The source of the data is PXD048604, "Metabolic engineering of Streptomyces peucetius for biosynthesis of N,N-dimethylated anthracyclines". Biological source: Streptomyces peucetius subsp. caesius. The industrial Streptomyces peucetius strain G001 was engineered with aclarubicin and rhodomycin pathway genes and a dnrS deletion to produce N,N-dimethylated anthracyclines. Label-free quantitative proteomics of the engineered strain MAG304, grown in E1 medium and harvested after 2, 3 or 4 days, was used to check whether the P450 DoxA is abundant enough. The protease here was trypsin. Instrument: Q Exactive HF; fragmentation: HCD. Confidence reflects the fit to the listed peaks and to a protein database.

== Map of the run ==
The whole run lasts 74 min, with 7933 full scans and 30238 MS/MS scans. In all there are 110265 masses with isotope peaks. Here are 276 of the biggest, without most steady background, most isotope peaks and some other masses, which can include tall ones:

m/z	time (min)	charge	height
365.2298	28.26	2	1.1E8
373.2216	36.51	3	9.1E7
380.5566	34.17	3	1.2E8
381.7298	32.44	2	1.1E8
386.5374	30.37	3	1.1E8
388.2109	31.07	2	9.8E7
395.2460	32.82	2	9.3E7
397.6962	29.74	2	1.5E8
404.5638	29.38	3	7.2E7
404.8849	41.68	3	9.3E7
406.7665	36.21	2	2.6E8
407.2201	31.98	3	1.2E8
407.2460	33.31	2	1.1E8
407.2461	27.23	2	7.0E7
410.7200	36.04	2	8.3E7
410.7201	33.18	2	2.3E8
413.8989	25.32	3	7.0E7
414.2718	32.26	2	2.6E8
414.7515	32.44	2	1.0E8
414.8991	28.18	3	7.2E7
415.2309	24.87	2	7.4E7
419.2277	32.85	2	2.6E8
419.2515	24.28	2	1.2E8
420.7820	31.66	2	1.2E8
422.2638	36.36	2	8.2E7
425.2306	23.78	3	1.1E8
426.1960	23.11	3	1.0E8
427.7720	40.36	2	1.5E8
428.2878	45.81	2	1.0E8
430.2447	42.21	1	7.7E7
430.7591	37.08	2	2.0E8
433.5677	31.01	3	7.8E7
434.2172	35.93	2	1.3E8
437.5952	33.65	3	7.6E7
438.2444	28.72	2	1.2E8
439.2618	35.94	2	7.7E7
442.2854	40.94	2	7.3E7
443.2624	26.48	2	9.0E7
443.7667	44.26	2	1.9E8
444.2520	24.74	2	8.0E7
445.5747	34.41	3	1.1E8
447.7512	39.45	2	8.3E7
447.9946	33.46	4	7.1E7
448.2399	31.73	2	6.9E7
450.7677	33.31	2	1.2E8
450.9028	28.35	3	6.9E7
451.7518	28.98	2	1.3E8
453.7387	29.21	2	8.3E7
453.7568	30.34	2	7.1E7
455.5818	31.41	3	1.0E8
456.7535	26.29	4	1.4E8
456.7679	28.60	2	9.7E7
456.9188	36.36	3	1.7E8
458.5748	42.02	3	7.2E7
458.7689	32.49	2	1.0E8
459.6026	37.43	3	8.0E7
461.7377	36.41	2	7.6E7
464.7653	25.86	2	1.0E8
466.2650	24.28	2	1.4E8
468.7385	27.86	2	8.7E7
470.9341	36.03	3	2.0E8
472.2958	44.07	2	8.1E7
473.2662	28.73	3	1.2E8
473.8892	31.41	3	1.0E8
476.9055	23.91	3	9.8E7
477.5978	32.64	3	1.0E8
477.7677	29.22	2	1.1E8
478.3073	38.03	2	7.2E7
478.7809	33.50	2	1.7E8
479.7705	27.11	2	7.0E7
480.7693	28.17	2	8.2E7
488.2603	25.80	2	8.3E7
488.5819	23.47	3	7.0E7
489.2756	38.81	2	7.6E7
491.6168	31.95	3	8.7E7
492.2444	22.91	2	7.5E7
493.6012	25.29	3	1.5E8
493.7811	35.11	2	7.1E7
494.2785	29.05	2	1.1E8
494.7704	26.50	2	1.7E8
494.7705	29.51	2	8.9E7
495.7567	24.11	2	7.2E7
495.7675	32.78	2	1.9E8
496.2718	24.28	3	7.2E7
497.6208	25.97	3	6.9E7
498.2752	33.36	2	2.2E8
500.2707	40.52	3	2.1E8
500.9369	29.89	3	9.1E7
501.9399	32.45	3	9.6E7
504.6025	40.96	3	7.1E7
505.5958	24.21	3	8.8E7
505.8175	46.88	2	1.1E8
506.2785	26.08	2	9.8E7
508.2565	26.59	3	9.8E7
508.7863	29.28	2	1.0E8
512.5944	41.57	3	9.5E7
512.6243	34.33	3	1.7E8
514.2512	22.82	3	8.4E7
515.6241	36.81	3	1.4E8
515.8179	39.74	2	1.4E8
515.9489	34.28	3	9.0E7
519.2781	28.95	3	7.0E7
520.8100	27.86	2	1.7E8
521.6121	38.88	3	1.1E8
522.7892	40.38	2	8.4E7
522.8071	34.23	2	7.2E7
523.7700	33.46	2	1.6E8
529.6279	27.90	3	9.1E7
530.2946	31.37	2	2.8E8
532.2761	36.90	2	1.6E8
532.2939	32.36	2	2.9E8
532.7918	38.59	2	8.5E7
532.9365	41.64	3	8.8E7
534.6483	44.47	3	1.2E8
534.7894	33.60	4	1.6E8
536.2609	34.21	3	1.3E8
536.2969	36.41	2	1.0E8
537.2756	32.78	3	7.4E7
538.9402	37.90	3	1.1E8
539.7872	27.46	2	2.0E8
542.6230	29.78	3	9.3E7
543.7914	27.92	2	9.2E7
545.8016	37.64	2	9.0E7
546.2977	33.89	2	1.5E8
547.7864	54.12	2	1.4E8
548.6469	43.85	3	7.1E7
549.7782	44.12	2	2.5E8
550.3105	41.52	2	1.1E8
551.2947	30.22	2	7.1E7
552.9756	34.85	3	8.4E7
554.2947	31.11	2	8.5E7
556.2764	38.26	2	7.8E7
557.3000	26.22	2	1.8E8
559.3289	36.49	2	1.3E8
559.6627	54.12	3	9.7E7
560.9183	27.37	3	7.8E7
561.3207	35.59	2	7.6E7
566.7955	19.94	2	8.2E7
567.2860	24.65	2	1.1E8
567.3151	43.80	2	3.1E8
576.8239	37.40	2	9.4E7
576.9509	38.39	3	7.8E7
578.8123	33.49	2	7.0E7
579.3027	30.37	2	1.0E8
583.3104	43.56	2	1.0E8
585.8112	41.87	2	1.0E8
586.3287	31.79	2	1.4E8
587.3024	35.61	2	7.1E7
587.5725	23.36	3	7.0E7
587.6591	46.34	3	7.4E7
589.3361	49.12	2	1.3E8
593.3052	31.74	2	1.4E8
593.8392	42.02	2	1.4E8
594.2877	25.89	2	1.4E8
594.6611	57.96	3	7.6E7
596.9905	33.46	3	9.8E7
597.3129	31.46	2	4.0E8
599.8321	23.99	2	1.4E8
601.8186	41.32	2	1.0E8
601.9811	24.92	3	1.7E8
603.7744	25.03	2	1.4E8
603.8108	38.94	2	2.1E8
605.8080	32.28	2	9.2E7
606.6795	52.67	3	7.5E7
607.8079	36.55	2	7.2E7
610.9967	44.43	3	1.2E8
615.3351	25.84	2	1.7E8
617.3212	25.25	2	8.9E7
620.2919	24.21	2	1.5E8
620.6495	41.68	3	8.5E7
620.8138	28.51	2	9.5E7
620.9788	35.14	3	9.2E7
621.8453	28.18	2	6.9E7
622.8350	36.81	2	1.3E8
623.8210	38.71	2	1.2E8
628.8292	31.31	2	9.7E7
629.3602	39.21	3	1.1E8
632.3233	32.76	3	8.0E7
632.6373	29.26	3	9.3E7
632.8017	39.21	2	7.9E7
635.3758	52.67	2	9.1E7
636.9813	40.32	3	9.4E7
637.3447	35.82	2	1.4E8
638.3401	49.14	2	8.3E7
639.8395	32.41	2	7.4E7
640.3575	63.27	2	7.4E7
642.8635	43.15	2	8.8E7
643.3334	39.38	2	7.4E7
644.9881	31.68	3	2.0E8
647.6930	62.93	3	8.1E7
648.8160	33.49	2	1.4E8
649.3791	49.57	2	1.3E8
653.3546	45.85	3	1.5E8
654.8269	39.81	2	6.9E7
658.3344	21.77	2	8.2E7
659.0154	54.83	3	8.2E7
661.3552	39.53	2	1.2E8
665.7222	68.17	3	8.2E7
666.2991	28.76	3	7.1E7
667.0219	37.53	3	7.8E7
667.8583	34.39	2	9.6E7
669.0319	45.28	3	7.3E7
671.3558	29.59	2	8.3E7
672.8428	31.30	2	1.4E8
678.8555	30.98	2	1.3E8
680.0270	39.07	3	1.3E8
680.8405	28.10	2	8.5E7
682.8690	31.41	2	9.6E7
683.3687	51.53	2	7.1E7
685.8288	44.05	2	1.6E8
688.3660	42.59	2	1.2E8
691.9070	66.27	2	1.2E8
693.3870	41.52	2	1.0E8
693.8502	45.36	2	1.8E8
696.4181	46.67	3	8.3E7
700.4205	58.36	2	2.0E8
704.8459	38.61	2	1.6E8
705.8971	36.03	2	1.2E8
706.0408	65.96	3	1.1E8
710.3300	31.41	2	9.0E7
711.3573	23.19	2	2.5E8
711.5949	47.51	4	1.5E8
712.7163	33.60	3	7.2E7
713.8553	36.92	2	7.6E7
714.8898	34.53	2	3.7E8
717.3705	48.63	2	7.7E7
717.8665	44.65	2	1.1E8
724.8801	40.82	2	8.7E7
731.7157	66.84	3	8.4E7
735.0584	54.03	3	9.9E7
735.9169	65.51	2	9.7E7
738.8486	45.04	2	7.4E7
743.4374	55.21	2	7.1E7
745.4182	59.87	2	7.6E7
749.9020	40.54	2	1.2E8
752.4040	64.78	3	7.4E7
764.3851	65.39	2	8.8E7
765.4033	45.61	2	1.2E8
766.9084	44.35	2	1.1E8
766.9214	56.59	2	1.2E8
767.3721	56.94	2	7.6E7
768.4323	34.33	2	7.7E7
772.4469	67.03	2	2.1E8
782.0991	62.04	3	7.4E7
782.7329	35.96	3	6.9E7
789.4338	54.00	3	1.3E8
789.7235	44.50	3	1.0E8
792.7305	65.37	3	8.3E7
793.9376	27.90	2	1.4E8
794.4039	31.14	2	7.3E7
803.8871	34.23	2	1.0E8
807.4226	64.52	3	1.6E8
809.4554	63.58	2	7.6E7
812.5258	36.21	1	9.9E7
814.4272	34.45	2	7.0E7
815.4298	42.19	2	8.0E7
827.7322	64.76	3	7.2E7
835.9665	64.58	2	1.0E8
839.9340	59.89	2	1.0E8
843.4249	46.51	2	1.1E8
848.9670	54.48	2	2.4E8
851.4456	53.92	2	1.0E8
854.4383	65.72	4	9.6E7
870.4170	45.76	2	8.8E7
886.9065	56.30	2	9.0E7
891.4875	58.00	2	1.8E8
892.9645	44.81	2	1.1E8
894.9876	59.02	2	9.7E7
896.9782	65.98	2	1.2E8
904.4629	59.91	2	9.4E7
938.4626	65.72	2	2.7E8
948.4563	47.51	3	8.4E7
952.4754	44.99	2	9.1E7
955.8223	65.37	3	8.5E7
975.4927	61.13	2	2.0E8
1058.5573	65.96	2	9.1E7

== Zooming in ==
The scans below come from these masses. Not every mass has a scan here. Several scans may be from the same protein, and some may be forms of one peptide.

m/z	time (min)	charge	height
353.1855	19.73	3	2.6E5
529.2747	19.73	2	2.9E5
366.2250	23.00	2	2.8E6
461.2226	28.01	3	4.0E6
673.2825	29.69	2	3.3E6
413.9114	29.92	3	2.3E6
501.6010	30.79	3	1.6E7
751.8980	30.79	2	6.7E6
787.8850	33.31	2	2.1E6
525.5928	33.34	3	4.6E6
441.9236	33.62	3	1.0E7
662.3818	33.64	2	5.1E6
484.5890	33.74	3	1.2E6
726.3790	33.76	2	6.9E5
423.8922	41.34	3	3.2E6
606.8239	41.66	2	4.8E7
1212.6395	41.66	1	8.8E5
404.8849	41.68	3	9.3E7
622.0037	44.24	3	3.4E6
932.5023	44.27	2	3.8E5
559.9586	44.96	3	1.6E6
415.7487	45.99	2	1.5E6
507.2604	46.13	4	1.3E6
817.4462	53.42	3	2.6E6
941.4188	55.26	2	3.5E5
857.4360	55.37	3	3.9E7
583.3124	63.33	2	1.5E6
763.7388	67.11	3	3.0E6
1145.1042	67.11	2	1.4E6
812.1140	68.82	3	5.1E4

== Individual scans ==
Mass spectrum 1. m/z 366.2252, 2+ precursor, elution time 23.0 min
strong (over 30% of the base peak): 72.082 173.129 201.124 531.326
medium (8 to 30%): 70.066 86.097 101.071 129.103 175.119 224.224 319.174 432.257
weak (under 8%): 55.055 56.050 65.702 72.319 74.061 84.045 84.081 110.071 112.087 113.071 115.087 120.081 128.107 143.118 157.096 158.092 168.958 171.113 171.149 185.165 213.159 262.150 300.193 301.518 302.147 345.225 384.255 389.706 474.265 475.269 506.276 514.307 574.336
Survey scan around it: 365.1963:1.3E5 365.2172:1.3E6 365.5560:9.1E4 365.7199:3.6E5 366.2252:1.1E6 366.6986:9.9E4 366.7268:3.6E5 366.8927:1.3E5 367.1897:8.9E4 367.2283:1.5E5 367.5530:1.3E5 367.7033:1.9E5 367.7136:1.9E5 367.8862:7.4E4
Explained peaks:
* 72.082 = immonium V
* 74.061 = a1+
* 86.097 = immonium L/I
* 112.087 = immonium R-NH3
* 143.118 = IG-CO internal
* 158.092 = y1-NH3+
* 171.113 = IG internal
* 173.129 = a2+
* 175.119 = y1+
* 185.165 = VI-CO internal
* 201.124 = b2+
* 213.159 = VI internal
* 262.150 = y2+
* 300.193 = b3+
* 302.147 = y3-NH3+
* 319.174 = y3+
* 432.257 = y4+
* 531.326 = y5+
Candidate: TVVIGSR
Probability: 70%
Competing matches: TVVLGSR, probability 30%

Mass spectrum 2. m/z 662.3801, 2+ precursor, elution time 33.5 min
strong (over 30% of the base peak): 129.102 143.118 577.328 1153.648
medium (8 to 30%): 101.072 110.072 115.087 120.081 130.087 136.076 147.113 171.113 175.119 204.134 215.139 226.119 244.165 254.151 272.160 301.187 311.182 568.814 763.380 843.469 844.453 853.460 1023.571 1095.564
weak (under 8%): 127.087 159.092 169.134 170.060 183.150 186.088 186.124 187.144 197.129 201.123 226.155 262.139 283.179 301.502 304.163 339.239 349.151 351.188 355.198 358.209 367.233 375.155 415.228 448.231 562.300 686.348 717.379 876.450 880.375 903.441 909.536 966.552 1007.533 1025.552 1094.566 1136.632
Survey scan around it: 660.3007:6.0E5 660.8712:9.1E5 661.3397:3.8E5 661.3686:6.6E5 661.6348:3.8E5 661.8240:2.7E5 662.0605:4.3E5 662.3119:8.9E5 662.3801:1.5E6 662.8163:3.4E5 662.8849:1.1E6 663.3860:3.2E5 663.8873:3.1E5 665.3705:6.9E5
Explained peaks:
* 120.081 = immonium F
* 129.102 = y1-H2O+
* 130.087 = y1-NH3+
* 143.118 = a2+
* 147.113 = y1+
* 169.134 = VP-CO internal
* 171.113 = b2+
* 186.124 = y2-H2O+
* 197.129 = VP internal
* 204.134 = y2+
* 254.151 = VPG internal
* 283.179 = y3-H2O+
* 301.187 = y3+
* 311.182 = PGR internal
* 358.209 = y4+
* 415.228 = y5+
* 562.300 = y6+
* 568.814 = y12-NH3++
* 577.328 = y12++
* 843.469 = y9+
* 909.536 = b9+
* 966.552 = b10+
* 1023.571 = b11+
* 1153.648 = y12+
Candidate: AVPGRPLAFGGPGK
Probability: 99%
Competing matches: -

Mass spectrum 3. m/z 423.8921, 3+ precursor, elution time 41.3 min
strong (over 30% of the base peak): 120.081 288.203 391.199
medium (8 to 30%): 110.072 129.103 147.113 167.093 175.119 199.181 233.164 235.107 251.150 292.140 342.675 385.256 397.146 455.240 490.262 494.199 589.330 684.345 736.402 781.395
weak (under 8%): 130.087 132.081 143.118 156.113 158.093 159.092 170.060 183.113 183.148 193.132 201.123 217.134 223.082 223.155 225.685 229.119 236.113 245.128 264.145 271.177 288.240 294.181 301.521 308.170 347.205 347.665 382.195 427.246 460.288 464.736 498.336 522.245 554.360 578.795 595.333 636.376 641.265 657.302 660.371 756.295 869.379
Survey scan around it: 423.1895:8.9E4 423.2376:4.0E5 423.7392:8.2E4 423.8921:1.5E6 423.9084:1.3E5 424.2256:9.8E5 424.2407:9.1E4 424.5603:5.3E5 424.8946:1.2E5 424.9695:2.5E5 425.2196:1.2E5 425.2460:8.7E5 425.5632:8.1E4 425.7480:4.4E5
Explained peaks:
* 110.072 = immonium H
* 120.081 = immonium F
* 158.093 = y1-NH3+
* 175.119 = y1+
* 199.181 = a2+
* 201.123 = LD-CO internal
* 217.134 = FP-CO internal
* 229.119 = LD internal
* 245.128 = FP internal
* 264.145 = PH(cam)-CO internal
* 271.177 = y2-NH3+
* 288.203 = y2+
* 292.140 = PH(cam) internal
* 342.675 = y5++
* 382.195 = y6-H2O++
* 391.199 = y6++
* 397.146 = H(cam)SD internal
* 464.736 = y7++
* 490.262 = y4+
* 494.199 = PH(cam)SD internal
* 522.245 = y8++
* 578.795 = y9++
* 684.345 = y5+
* 781.395 = y6+
Candidate: ILDFPH(cam)SDLR
Probability: 75%
Competing matches: -

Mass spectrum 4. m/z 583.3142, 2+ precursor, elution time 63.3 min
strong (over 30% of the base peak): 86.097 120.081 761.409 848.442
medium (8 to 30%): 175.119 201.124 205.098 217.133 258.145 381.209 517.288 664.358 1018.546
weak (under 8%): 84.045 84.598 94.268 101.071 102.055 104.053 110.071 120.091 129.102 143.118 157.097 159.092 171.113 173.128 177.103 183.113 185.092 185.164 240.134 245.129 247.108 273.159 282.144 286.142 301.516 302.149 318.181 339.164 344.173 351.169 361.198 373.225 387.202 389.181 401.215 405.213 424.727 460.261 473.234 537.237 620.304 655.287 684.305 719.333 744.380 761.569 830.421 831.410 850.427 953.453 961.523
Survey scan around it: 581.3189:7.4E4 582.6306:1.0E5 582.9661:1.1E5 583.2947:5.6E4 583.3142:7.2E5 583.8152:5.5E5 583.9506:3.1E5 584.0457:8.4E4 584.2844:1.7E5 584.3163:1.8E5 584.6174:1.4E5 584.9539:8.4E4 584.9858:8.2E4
Explained peaks:
* 86.097 = immonium L/I
* 120.081 = immonium F
* 129.102 = GV-CO internal
* 143.118 = GI-CO internal
* 157.097 = GV internal
* 159.092 = immonium W
* 171.113 = GI internal
* 173.128 = IS-CO internal
* 175.119 = y1+
* 177.103 = a2+
* 183.113 = IS-H2O internal
* 185.092 = SP internal
* 201.124 = IS internal
* 205.098 = b2+
* 217.133 = PF-CO internal
* 240.134 = GIS-H2O internal
* 245.129 = PF internal
* 258.145 = GIS internal
* 302.149 = PFG internal
* 318.181 = b3+
* 344.173 = y2-NH3+
* 361.198 = y2+
* 381.209 = y6++
* 387.202 = b4-H2O+
* 389.181 = SPFG internal
* 401.215 = PFGV internal
* 405.213 = b4+
* 424.727 = y7++
* 517.288 = y4+
* 664.358 = y5+
* 744.380 = y6-NH3+
* 761.409 = y6+
* 831.410 = y7-NH3+
* 848.442 = y7+
* 961.523 = y8+
* 1018.546 = y9+
Candidate: FGISPFGVWR
Probability: 99%
Competing matches: -
From: Family 10 glycosylhydrolase (OGH68_06620, A0ABY6I2G1)

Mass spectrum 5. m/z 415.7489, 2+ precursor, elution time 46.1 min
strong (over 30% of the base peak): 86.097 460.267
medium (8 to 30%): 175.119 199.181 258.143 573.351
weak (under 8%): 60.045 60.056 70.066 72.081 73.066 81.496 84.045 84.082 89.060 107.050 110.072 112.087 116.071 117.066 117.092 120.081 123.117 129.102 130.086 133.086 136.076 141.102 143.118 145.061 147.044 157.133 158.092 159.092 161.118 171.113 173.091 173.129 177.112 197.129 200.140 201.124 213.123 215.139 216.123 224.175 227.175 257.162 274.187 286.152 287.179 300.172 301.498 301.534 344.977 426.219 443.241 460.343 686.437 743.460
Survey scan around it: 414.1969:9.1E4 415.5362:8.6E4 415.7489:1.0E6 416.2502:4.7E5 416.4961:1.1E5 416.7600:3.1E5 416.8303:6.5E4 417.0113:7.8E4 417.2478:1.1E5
Explained peaks:
* 60.045 = a1+
* 72.081 = immonium V
* 86.097 = immonium L/I
* 112.087 = immonium R-NH3
* 117.066 = a2+
* 143.118 = GL-CO internal
* 145.061 = b2+
* 158.092 = y1-NH3+
* 159.092 = immonium W
* 171.113 = GL internal
* 175.119 = y1+
* 199.181 = LI-CO internal
* 227.175 = LI internal
* 257.162 = y2-NH3+
* 258.143 = b3+
* 274.187 = y2+
* 287.179 = y4++
* 300.172 = IW internal
* 443.241 = y3-NH3+
* 460.267 = y3+
* 573.351 = y4+
* 686.437 = y5+
* 743.460 = y6+
Candidate: SGLIWVR
Probability: 99%
Competing matches: -
From: Uncharacterized protein (OGH68_24080, A0ABY6IB90)

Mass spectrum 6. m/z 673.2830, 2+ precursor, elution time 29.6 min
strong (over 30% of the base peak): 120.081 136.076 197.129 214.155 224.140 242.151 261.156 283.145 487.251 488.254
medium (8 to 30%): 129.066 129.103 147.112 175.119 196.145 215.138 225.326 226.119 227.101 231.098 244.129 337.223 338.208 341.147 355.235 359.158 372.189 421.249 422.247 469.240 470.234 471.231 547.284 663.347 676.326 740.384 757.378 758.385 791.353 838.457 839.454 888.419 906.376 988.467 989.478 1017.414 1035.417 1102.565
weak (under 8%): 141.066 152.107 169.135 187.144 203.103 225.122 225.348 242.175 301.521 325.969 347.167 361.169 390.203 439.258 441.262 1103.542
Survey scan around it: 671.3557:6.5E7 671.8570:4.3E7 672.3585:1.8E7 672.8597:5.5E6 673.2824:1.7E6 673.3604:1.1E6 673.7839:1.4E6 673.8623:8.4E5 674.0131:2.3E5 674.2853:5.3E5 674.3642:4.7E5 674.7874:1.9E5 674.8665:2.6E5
Explained peaks:
* 120.081 = immonium F
* 136.076 = immonium Y
* 175.119 = y1+
* 283.145 = a2+
* 347.167 = y3+
* 547.284 = y5+
* 676.326 = y6+
* 791.353 = y7+
* 906.376 = y8+
* 1017.414 = y9-H2O+
* 1035.417 = y9+
Candidate: FYEDDESIGDR
Probability: 99%
Competing matches: -

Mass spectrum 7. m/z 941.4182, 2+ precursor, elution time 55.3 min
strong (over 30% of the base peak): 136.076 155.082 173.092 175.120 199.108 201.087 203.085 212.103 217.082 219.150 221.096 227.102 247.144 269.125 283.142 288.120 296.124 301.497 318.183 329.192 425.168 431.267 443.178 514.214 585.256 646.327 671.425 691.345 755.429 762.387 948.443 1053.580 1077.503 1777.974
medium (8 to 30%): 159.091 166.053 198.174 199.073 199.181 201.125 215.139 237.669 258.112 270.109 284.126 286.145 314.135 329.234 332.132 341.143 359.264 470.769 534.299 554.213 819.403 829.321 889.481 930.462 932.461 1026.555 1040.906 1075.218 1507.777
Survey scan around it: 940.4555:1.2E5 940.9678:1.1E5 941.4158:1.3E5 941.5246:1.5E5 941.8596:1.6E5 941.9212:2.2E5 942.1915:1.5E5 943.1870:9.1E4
Explained peaks:
* 203.085 = y2-H2O+
* 219.150 = a2+
* 221.096 = y2+
* 247.144 = b2+
* 270.109 = SEA-H2O internal
* 288.120 = SEA internal
* 296.124 = PES-H2O internal
* 314.135 = PES internal
* 318.183 = b3+
* 431.267 = b4+
* 443.178 = EPES internal
* 514.214 = PESEA internal
* 585.256 = PESEAA internal
* 691.345 = b6+
* 762.387 = b7+
* 819.403 = b8+
* 948.443 = b9+
* 1077.503 = b10+
Candidate: FVALMEAGEEPESEAAMA
Probability: 99%
Competing matches: -

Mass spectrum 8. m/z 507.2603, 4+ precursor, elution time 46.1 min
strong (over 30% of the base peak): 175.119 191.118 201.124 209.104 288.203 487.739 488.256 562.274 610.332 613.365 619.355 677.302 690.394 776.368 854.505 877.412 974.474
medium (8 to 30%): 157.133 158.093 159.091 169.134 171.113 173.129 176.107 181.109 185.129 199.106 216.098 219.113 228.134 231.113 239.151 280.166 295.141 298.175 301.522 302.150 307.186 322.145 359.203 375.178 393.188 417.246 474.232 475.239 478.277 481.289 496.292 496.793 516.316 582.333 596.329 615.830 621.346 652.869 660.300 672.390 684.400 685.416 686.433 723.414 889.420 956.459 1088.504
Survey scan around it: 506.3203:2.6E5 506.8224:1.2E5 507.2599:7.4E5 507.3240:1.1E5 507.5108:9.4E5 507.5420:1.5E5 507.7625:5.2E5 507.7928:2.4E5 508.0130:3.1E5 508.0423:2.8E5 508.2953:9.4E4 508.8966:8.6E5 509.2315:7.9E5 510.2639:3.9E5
Explained peaks: nothing assigned
Candidate: none found

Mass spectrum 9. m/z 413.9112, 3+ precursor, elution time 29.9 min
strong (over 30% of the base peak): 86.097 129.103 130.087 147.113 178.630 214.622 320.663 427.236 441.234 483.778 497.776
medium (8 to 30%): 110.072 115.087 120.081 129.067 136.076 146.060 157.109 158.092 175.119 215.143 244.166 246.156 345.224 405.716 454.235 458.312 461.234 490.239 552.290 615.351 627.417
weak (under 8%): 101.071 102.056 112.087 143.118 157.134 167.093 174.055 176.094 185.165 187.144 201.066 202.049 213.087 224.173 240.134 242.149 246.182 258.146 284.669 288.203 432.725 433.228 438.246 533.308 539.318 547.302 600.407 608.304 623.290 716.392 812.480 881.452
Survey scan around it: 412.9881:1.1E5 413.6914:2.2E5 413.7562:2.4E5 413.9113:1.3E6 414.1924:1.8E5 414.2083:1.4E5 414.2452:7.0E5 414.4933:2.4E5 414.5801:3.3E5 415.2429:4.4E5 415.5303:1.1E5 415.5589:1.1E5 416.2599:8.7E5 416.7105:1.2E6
Explained peaks:
* 86.097 = immonium L/I
* 101.071 = GA-CO internal
* 112.087 = immonium R-NH3
* 129.067 = GA internal
* 129.103 = y1-H2O+
* 130.087 = y1-NH3+
* 147.113 = y1+
* 157.109 = b2++
* 213.087 = DP internal
* 214.622 = b3++
* 242.149 = IGA internal
* 244.166 = y5++
* 246.182 = y2+
* 320.663 = b5++
* 405.716 = b7++
* 441.234 = b8++
* 497.776 = b9++
* 533.308 = y10-H2O++
* 600.407 = y6+
* 623.290 = b5-NH3+
* 881.452 = b8+
Candidate: RRDPDIGALVK
Probability: 99%
Competing matches: -

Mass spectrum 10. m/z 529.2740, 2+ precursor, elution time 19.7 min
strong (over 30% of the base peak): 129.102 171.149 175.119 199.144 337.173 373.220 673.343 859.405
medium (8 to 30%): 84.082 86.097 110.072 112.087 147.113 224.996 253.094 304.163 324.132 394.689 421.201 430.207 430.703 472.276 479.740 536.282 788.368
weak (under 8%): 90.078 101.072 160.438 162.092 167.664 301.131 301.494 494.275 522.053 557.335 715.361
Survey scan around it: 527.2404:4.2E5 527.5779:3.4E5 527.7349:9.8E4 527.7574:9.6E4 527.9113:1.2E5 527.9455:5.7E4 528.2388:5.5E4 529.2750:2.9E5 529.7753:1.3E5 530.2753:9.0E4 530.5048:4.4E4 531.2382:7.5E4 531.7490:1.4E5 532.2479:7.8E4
Explained peaks:
* 110.072 = immonium H
* 112.087 = immonium R-NH3
* 171.149 = a2+
* 175.119 = y1+
* 199.144 = b2+
* 253.094 = DH internal
* 301.131 = HY internal
* 324.132 = ADH internal
* 337.173 = y5++
* 373.220 = y3+
* 394.689 = y6++
* 421.201 = y7-H2O++
* 430.207 = y7++
* 479.740 = y8++
* 536.282 = y4+
* 673.343 = y5+
* 788.368 = y6+
* 859.405 = y7+
Candidate: VVADHYPTR
Probability: 99%
Competing matches: -
From: Family 10 glycosylhydrolase (OGH68_06620, A0ABY6I2G1)

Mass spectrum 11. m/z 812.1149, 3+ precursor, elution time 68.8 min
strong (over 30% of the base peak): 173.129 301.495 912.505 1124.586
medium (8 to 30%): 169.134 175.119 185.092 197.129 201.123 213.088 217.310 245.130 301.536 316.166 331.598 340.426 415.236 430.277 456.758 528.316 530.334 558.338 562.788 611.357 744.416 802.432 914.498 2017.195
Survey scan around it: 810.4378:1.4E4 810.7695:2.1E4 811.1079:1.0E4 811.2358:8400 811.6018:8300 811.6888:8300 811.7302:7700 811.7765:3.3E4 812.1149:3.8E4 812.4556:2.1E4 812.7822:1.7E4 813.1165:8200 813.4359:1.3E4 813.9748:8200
Explained peaks:
* 169.134 = PV-CO internal
* 173.129 = a2+
* 175.119 = y1+
* 185.092 = PD-CO internal
* 197.129 = PV internal
* 201.123 = b2+
* 213.088 = PD internal
* 245.130 = PF internal
* 316.166 = PFA internal
* 415.236 = VPFA internal
* 430.277 = y4+
* 456.758 = y8++
* 528.316 = PFAVL internal
* 558.338 = y5+
* 562.788 = y10++
* 611.357 = PVPFAV internal
* 744.416 = y6+
* 912.505 = y8+
* 1124.586 = y10+
Candidate: SLPVPFAVLAGAWPDPAWQAALR via the M+1 peak
Probability: 90%
Competing matches: -

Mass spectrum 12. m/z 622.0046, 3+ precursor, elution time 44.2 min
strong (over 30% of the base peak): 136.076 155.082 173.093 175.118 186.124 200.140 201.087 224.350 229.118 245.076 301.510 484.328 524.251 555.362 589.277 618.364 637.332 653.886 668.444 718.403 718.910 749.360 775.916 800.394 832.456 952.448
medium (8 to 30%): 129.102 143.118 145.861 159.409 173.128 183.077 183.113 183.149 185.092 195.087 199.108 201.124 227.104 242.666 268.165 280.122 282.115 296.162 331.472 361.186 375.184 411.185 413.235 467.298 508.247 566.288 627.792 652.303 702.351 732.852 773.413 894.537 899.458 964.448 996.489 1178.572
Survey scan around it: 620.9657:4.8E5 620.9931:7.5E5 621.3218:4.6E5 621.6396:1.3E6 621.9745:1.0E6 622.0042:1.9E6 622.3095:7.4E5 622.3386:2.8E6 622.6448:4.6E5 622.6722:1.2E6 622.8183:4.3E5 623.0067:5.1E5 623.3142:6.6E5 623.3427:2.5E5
Explained peaks:
* 173.093 = a2+
* 175.118 = y1+
* 183.077 = b2-H2O+
* 199.108 = PE-CO internal
* 201.087 = b2+
* 201.124 = LD-CO internal
* 227.104 = PE internal
* 229.118 = LD internal
* 242.666 = y4++
* 245.076 = DE internal
* 296.162 = b3-H2O+
* 411.185 = b4-H2O+
* 467.298 = y4-NH3+
* 484.328 = y4+
* 555.362 = y5+
* 618.364 = y11++
* 653.886 = y12++
* 668.444 = y6+
* 718.403 = y13++
* 718.910 = y13++ isotope
* 775.916 = y14++
* 832.456 = y15++
* 894.537 = y8+
* 952.448 = b9-H2O+
Candidate: EALDEAARNPELAPLVR
Probability: 99%
Competing matches: -

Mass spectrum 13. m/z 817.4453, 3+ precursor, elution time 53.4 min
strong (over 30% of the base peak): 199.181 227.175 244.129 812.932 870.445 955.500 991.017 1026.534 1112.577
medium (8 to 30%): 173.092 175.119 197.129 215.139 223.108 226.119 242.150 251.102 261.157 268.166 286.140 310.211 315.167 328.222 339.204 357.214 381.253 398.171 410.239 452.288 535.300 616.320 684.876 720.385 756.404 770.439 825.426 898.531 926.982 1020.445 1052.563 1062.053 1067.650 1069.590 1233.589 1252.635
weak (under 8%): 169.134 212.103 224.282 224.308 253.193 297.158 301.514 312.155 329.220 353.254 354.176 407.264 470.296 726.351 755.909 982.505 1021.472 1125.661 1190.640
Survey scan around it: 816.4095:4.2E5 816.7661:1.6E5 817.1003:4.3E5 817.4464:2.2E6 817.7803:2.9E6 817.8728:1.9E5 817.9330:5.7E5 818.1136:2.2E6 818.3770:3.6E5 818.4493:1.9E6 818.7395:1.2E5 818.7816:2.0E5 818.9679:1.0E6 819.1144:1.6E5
Explained peaks:
* 173.092 = TA internal
* 175.119 = y1+
* 197.129 = LT-H2O internal
* 199.181 = a2+
* 215.139 = LT internal
* 226.119 = TAA-H2O internal
* 227.175 = b2+
* 242.150 = AGL internal
* 244.129 = TAA internal
* 268.166 = LPG internal
* 286.140 = GLD internal
* 310.211 = b3-H2O+
* 315.167 = TAAA internal
* 328.222 = b3+
* 357.214 = LTAA internal
* 381.253 = b4-H2O+
* 452.288 = b5-H2O+
* 470.296 = b5+
* 535.300 = y9++
* 616.320 = y5+
* 684.876 = y12++
* 720.385 = y13++
* 755.909 = y14++
* 756.404 = y14++ isotope
* 812.932 = y15++
* 870.445 = y16++
* 926.982 = y17++
* 955.500 = y18++
* 982.505 = y19-NH3++
* 991.017 = y19++
* 1026.534 = y20++
* 1052.563 = y9-NH3+
* 1062.053 = y21++
* 1069.590 = y9+
* 1112.577 = y22++
* 1252.635 = y11-NH3+
Candidate: LLTAAAGLDNAAVAEPSRLPGWTR
Probability: 99%
Competing matches: -

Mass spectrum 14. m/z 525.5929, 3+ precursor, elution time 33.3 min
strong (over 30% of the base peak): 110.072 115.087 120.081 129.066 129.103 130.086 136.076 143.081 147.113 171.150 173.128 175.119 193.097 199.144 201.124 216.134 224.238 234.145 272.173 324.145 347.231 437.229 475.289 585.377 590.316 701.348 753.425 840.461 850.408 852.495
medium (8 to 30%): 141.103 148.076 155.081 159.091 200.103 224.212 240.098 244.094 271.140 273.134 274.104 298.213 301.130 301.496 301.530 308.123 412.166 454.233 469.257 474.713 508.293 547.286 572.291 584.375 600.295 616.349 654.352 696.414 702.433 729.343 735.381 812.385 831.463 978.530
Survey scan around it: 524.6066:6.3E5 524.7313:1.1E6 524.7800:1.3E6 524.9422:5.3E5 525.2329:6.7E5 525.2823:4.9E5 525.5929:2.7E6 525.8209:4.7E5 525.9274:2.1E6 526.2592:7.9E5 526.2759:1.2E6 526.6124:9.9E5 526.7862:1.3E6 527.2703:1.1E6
Explained peaks:
* 110.072 = immonium H
* 129.103 = y1-H2O+
* 130.086 = y1-NH3+
* 136.076 = immonium Y
* 147.113 = y1+
* 159.091 = immonium W
* 201.124 = y4-NH3++
* 216.134 = y2-H2O+
* 234.145 = y2+
* 244.094 = DGA internal
* 272.173 = a2+
* 347.231 = y3+
* 437.229 = b3+
* 475.289 = y5+
* 590.316 = y6+
* 600.295 = b4+
* 701.348 = y7-NH3+
* 729.343 = b5+
Candidate: LWHYEQQDGALSK
Probability: 99%
Competing matches: -

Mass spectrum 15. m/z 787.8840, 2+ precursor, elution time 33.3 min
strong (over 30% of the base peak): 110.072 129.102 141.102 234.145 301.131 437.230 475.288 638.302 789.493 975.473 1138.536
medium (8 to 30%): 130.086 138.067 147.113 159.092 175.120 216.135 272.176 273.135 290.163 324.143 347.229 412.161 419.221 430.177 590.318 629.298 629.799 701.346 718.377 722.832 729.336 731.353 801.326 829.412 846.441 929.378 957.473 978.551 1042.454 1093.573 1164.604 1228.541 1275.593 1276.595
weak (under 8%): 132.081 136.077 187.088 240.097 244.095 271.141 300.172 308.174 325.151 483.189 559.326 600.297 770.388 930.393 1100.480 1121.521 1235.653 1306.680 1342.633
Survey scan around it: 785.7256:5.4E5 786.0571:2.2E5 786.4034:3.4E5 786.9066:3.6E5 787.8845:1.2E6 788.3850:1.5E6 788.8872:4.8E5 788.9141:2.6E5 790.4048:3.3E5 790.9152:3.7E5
The same neutral mass as scan 14, at another charge and at about the same time. The peaks in common include scan 14's b3+, b4+, b5+, y1+, y2+, y3+, y5+ and y6+.
Explained peaks:
* 110.072 = immonium H
* 129.102 = y1-H2O+
* 130.086 = y1-NH3+
* 136.077 = immonium Y
* 147.113 = y1+
* 159.092 = immonium W
* 216.135 = y2-H2O+
* 234.145 = y2+
* 244.095 = QD internal
* 272.176 = a2+
* 273.135 = HY-CO internal
* 300.172 = b2+
* 301.131 = HY internal
* 324.143 = WH internal
* 347.229 = y3+
* 419.221 = b3-H2O+
* 437.230 = b3+
* 475.288 = y5+
* 590.318 = y6+
* 600.297 = b4+
* 629.298 = y11-H2O++
* 629.799 = y11-H2O++ isotope
* 638.302 = y11++
* 701.346 = y7-NH3+
* 718.377 = y7+
* 722.832 = y12-NH3++
* 729.336 = b5+
* 829.412 = y8-NH3+
* 846.441 = y8+
* 957.473 = y9-H2O+
* 975.473 = y9+
* 1100.480 = b8+
* 1121.521 = y10-NH3+
* 1138.536 = y10+
* 1228.541 = b10+
* 1275.593 = y11+
* 1276.595 = y11+ isotope
Candidate: LWHYEQQDGALSK
Probability: 99%
Competing matches: -

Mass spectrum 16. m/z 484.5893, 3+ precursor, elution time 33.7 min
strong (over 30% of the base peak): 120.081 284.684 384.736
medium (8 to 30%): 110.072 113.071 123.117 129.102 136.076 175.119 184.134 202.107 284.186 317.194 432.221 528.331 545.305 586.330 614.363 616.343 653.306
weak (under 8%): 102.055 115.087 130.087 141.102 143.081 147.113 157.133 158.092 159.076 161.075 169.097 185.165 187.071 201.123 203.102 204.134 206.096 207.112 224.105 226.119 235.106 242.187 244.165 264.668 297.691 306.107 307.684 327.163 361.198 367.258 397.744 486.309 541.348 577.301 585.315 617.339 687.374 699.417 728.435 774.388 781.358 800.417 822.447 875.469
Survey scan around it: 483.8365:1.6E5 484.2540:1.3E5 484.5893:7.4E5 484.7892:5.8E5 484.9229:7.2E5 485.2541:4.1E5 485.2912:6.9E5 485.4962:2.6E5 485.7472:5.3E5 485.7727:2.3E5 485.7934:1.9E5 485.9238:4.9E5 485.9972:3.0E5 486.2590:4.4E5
Explained peaks:
* 120.081 = immonium F
* 158.092 = y1-NH3+
* 175.119 = y1+
* 207.112 = a2+
* 235.106 = b2+
* 317.194 = y3+
* 432.221 = y4+
* 545.305 = y5+
* 577.301 = b5+
* 616.343 = y6+
* 687.374 = y7+
Candidate: FSDKVSTAALDAAR
Probability: 99%
Competing matches: -

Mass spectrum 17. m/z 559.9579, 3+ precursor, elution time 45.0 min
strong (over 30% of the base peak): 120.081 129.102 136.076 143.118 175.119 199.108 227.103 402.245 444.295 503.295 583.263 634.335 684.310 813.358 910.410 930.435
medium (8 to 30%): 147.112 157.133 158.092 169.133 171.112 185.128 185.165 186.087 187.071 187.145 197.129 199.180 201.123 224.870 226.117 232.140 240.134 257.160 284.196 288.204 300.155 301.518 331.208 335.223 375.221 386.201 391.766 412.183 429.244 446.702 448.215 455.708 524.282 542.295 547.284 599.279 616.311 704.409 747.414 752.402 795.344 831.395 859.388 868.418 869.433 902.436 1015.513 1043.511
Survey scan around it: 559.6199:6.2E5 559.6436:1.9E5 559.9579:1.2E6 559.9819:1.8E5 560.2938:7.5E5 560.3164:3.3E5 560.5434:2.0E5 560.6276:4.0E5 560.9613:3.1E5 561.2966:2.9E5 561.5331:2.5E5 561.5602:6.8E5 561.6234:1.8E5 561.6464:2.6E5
Explained peaks:
* 136.076 = immonium Y
* 158.092 = y1-NH3+
* 175.119 = y1+
* 232.140 = y2+
* 331.208 = y3+
* 402.245 = y4+
* 503.295 = y5+
* 599.279 = b5+
* 616.311 = y6-H2O+
* 634.335 = y6+
* 747.414 = y7+
* 831.395 = a7+
* 859.388 = b7+
* 902.436 = a8+
* 930.435 = b8+
* 1015.513 = a9+
* 1043.511 = b9+
Candidate: TDRPEPYAIMTAVGR via the M+1 peak
Probability: 90%
Competing matches: -

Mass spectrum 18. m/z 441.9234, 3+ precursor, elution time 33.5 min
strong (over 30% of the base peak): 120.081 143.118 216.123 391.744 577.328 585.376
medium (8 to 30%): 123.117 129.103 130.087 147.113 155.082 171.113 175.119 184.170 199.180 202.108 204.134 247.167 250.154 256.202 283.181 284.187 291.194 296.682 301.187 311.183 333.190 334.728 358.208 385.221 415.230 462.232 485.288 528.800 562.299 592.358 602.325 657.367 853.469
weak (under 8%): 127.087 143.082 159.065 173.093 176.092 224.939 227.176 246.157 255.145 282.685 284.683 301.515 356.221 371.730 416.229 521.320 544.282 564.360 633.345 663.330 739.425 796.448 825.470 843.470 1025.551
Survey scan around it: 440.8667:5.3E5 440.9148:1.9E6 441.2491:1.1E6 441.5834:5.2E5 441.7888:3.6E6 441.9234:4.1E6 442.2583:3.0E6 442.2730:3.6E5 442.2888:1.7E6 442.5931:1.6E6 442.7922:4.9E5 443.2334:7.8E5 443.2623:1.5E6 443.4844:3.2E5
The same neutral mass as scan 2, at another charge and at about the same time. The peaks in common include scan 2's y1+, y2+, y3+, y4+, y5+, y6+, y9+ and y12++.
Explained peaks:
* 120.081 = immonium F
* 129.103 = y1-H2O+
* 130.087 = y1-NH3+
* 143.118 = a2+
* 147.113 = y1+
* 171.113 = b2+
* 204.134 = y2+
* 250.154 = b3-H2O+
* 301.187 = y3+
* 311.183 = PGR internal
* 358.208 = y4+
* 385.221 = y12+++
* 415.230 = y5+
* 521.320 = PGRPL internal
* 528.800 = y11++
* 562.299 = y6+
* 577.328 = y12++
* 592.358 = PGRPLA internal
* 843.470 = y9+
Candidate: AVPGRPLAFGGPGK
Probability: 99%
Competing matches: -

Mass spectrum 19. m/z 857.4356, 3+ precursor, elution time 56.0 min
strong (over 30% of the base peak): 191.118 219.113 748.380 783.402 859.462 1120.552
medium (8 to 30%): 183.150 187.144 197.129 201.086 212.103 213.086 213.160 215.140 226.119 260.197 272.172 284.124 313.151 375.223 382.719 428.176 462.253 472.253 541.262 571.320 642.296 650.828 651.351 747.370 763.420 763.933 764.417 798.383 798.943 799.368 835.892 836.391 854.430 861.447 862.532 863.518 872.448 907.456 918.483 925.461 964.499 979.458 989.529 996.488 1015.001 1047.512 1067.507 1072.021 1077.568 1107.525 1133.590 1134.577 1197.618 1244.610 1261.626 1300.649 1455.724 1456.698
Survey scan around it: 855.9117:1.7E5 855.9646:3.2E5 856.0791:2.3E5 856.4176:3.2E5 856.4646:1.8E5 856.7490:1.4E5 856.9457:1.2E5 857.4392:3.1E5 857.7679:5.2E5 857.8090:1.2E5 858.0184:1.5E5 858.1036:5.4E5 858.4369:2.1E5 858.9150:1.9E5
Explained peaks: nothing assigned
Candidate: unknown

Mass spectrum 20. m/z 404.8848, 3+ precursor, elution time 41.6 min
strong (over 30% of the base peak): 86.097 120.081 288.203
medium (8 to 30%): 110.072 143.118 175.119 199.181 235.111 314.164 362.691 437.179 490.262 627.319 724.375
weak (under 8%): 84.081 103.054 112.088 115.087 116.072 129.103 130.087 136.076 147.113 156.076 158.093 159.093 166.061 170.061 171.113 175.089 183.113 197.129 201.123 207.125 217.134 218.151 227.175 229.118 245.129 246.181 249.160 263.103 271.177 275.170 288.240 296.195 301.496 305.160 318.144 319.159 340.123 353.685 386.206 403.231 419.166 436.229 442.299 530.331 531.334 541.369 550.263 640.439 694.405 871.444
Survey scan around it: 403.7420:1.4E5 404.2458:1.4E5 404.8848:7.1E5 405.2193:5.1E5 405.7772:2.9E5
Explained peaks:
* 86.097 = immonium L/I
* 110.072 = immonium H
* 112.088 = immonium R-NH3
* 120.081 = immonium F
* 158.093 = y1-NH3+
* 175.119 = y1+
* 199.181 = a2+
* 201.123 = LD-CO internal
* 217.134 = FP-CO internal
* 227.175 = b2+
* 229.118 = LD internal
* 245.129 = FP internal
* 263.103 = DF internal
* 271.177 = y2-NH3+
* 288.203 = y2+
* 305.160 = y5-H2O++
* 314.164 = y5++
* 340.123 = HSD internal
* 353.685 = y6-H2O++
* 362.691 = y6++
* 386.206 = y3-NH3+
* 403.231 = y3+
* 436.229 = y7++
* 437.179 = PHSD internal
* 490.262 = y4+
* 550.263 = PHSDL internal
* 627.319 = y5+
* 724.375 = y6+
* 871.444 = y7+
Candidate: ILDFPHSDLR
Probability: 99%
Competing matches: -

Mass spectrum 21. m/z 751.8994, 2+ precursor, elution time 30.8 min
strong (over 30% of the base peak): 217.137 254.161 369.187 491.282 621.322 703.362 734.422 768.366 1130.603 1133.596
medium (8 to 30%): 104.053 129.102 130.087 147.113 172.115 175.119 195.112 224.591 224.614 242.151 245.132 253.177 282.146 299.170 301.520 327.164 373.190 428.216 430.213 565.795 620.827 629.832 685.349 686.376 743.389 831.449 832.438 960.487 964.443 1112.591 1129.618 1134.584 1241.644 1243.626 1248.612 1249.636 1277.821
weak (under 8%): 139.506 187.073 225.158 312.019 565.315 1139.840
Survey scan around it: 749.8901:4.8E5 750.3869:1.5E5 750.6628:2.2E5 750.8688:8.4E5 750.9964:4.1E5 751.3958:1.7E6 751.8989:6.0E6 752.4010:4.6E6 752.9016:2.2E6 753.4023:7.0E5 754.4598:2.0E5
Explained peaks:
* 104.053 = immonium M
* 129.102 = y1-H2O+
* 130.087 = y1-NH3+
* 147.113 = y1+
* 217.137 = a2+
* 242.151 = IQ internal
* 245.132 = b2+
* 299.170 = IQG internal
* 373.190 = b3+
* 428.216 = QGLE internal
* 430.213 = b4+
* 491.282 = y5+
* 620.827 = y12-H2O++
* 621.322 = y12-NH3++
* 629.832 = y12++
* 685.349 = y7-H2O+
* 686.376 = y13++
* 703.362 = y7+
* 743.389 = precursor-NH3++
* 831.449 = y8+
* 1112.591 = y11-H2O+
* 1130.603 = y11+
* 1241.644 = y12-NH3+
Candidate: MIQGLEKPDSGSIK
Probability: 99%
Competing matches: -

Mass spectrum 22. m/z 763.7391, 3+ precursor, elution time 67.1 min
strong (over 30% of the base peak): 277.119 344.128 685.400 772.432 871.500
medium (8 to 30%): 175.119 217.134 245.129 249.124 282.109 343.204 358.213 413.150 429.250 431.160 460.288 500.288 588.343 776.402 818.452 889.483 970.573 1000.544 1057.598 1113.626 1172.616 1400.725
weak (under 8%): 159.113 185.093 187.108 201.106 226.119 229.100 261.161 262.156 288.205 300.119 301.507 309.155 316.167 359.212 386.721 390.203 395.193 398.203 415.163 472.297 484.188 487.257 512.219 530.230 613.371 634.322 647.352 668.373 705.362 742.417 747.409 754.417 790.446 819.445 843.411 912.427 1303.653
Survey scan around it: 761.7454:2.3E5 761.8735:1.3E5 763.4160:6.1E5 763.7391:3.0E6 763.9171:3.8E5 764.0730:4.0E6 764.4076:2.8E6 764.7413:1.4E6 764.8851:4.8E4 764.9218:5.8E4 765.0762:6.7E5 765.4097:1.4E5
Explained peaks:
* 159.113 = SV-CO internal
* 175.119 = y1+
* 185.093 = SP internal
* 187.108 = SV internal
* 201.106 = PM-CO internal
* 217.134 = PF-CO internal
* 226.119 = PQ internal
* 229.100 = PM internal
* 245.129 = PF internal
* 249.124 = a2+
* 261.161 = FL internal
* 277.119 = b2+
* 288.205 = y2+
* 343.204 = y6++
* 344.128 = PMD internal
* 358.213 = LPF internal
* 386.721 = y7++
* 390.203 = b3+
* 398.203 = PQTA internal
* 415.163 = APMD internal
* 429.250 = PFLA internal
* 431.160 = PMDS internal
* 460.288 = y4+
* 487.257 = b4+
* 500.288 = PFLAA internal
* 530.230 = PMDSV internal
* 588.343 = y5+
* 634.322 = b5+
* 668.373 = y6-NH3+
* 685.400 = y6+
* 747.409 = b6+
* 754.417 = y7-H2O+
* 772.432 = y7+
* 790.446 = a7+
* 818.452 = b7+
* 819.445 = y16-H2O++
* 871.500 = y8+
* 889.483 = b8+
* 970.573 = y9+
* 1057.598 = y10+
* 1172.616 = y11+
* 1303.653 = y12+
* 1400.725 = y13+
Candidate: FELPFLAAPMDSVVSPQTAIR
Probability: 99%
Competing matches: -

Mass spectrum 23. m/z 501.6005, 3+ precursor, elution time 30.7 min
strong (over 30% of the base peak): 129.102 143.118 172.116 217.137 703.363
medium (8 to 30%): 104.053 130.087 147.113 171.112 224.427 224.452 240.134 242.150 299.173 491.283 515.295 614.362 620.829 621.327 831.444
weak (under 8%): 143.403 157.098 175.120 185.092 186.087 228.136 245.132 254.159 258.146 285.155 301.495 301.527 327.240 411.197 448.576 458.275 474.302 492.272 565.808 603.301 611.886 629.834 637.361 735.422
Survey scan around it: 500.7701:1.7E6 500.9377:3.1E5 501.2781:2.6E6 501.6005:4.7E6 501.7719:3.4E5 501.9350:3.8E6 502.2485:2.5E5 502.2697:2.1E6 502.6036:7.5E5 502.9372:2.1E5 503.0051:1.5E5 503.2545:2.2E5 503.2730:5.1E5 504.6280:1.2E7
The same neutral mass as scan 21, in a different charge state and at about the same time. Recurring here: that scan's b2+, y1+, y5+, y7+ and y12++.
Explained peaks:
* 104.053 = immonium M
* 129.102 = y1-H2O+
* 130.087 = y1-NH3+
* 143.118 = GL-CO internal
* 147.113 = y1+
* 171.112 = GL internal
* 186.087 = QG internal
* 217.137 = a2+
* 240.134 = EK-H2O internal
* 242.150 = IQ internal
* 245.132 = b2+
* 258.146 = EK internal
* 299.173 = IQG internal
* 491.283 = y5+
* 565.808 = y11++
* 620.829 = y12-H2O++
* 621.327 = y12-NH3++
* 629.834 = y12++
* 703.363 = y7+
Candidate: MIQGLEKPDSGSIK
Probability: 90%
Competing matches: -

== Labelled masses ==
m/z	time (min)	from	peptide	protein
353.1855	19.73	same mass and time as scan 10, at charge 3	VVADHYPTR	Family 10 glycosylhydrolase (A0ABY6I2G1)
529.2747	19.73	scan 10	VVADHYPTR	Family 10 glycosylhydrolase (A0ABY6I2G1)
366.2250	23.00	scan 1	TVVIGSR (I or L uncertain)	-
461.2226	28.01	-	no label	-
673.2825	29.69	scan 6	FYEDDESIGDR	-
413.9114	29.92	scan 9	RRDPDIGALVK	-
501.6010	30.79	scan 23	MIQGLEKPDSGSIK	-
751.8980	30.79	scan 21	MIQGLEKPDSGSIK	-
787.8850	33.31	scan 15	LWHYEQQDGALSK	-
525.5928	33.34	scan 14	LWHYEQQDGALSK	-
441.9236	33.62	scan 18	AVPGRPLAFGGPGK	-
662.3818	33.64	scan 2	AVPGRPLAFGGPGK	-
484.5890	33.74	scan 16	FSDKVSTAALDAAR	-
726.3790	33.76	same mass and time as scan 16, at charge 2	FSDKVSTAALDAAR	-
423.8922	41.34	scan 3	ILDFPH(cam)SDLR (uncertain)	-
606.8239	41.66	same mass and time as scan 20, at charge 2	ILDFPHSDLR	-
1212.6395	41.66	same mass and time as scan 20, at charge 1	ILDFPHSDLR	-
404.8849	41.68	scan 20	ILDFPHSDLR	-
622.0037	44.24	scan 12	EALDEAARNPELAPLVR	-
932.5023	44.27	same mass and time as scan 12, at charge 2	EALDEAARNPELAPLVR	-
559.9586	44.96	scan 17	TDRPEPYAIMTAVGR via the M+1 peak	-
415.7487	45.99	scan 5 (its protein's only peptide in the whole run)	SGLIWVR	Uncharacterized protein (A0ABY6IB90) (rests on one peptide)
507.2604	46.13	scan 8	no label	-
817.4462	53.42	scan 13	LLTAAAGLDNAAVAEPSRLPGWTR	-
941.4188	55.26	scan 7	FVALMEAGEEPESEAAMA	-
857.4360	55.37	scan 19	no label	-
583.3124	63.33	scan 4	FGISPFGVWR	Family 10 glycosylhydrolase (A0ABY6I2G1)
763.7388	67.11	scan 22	FELPFLAAPMDSVVSPQTAIR	-
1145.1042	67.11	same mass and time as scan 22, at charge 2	FELPFLAAPMDSVVSPQTAIR	-
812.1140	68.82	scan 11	SLPVPFAVLAGAWPDPAWQAALR via the M+1 peak	-

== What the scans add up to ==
- Scans 4 and 10: 2 peptides of Family 10 glycosylhydrolase (OGH68_06620, A0ABY6I2G1). These scans cover residues 268-277 and 406-414 of its 419 residues.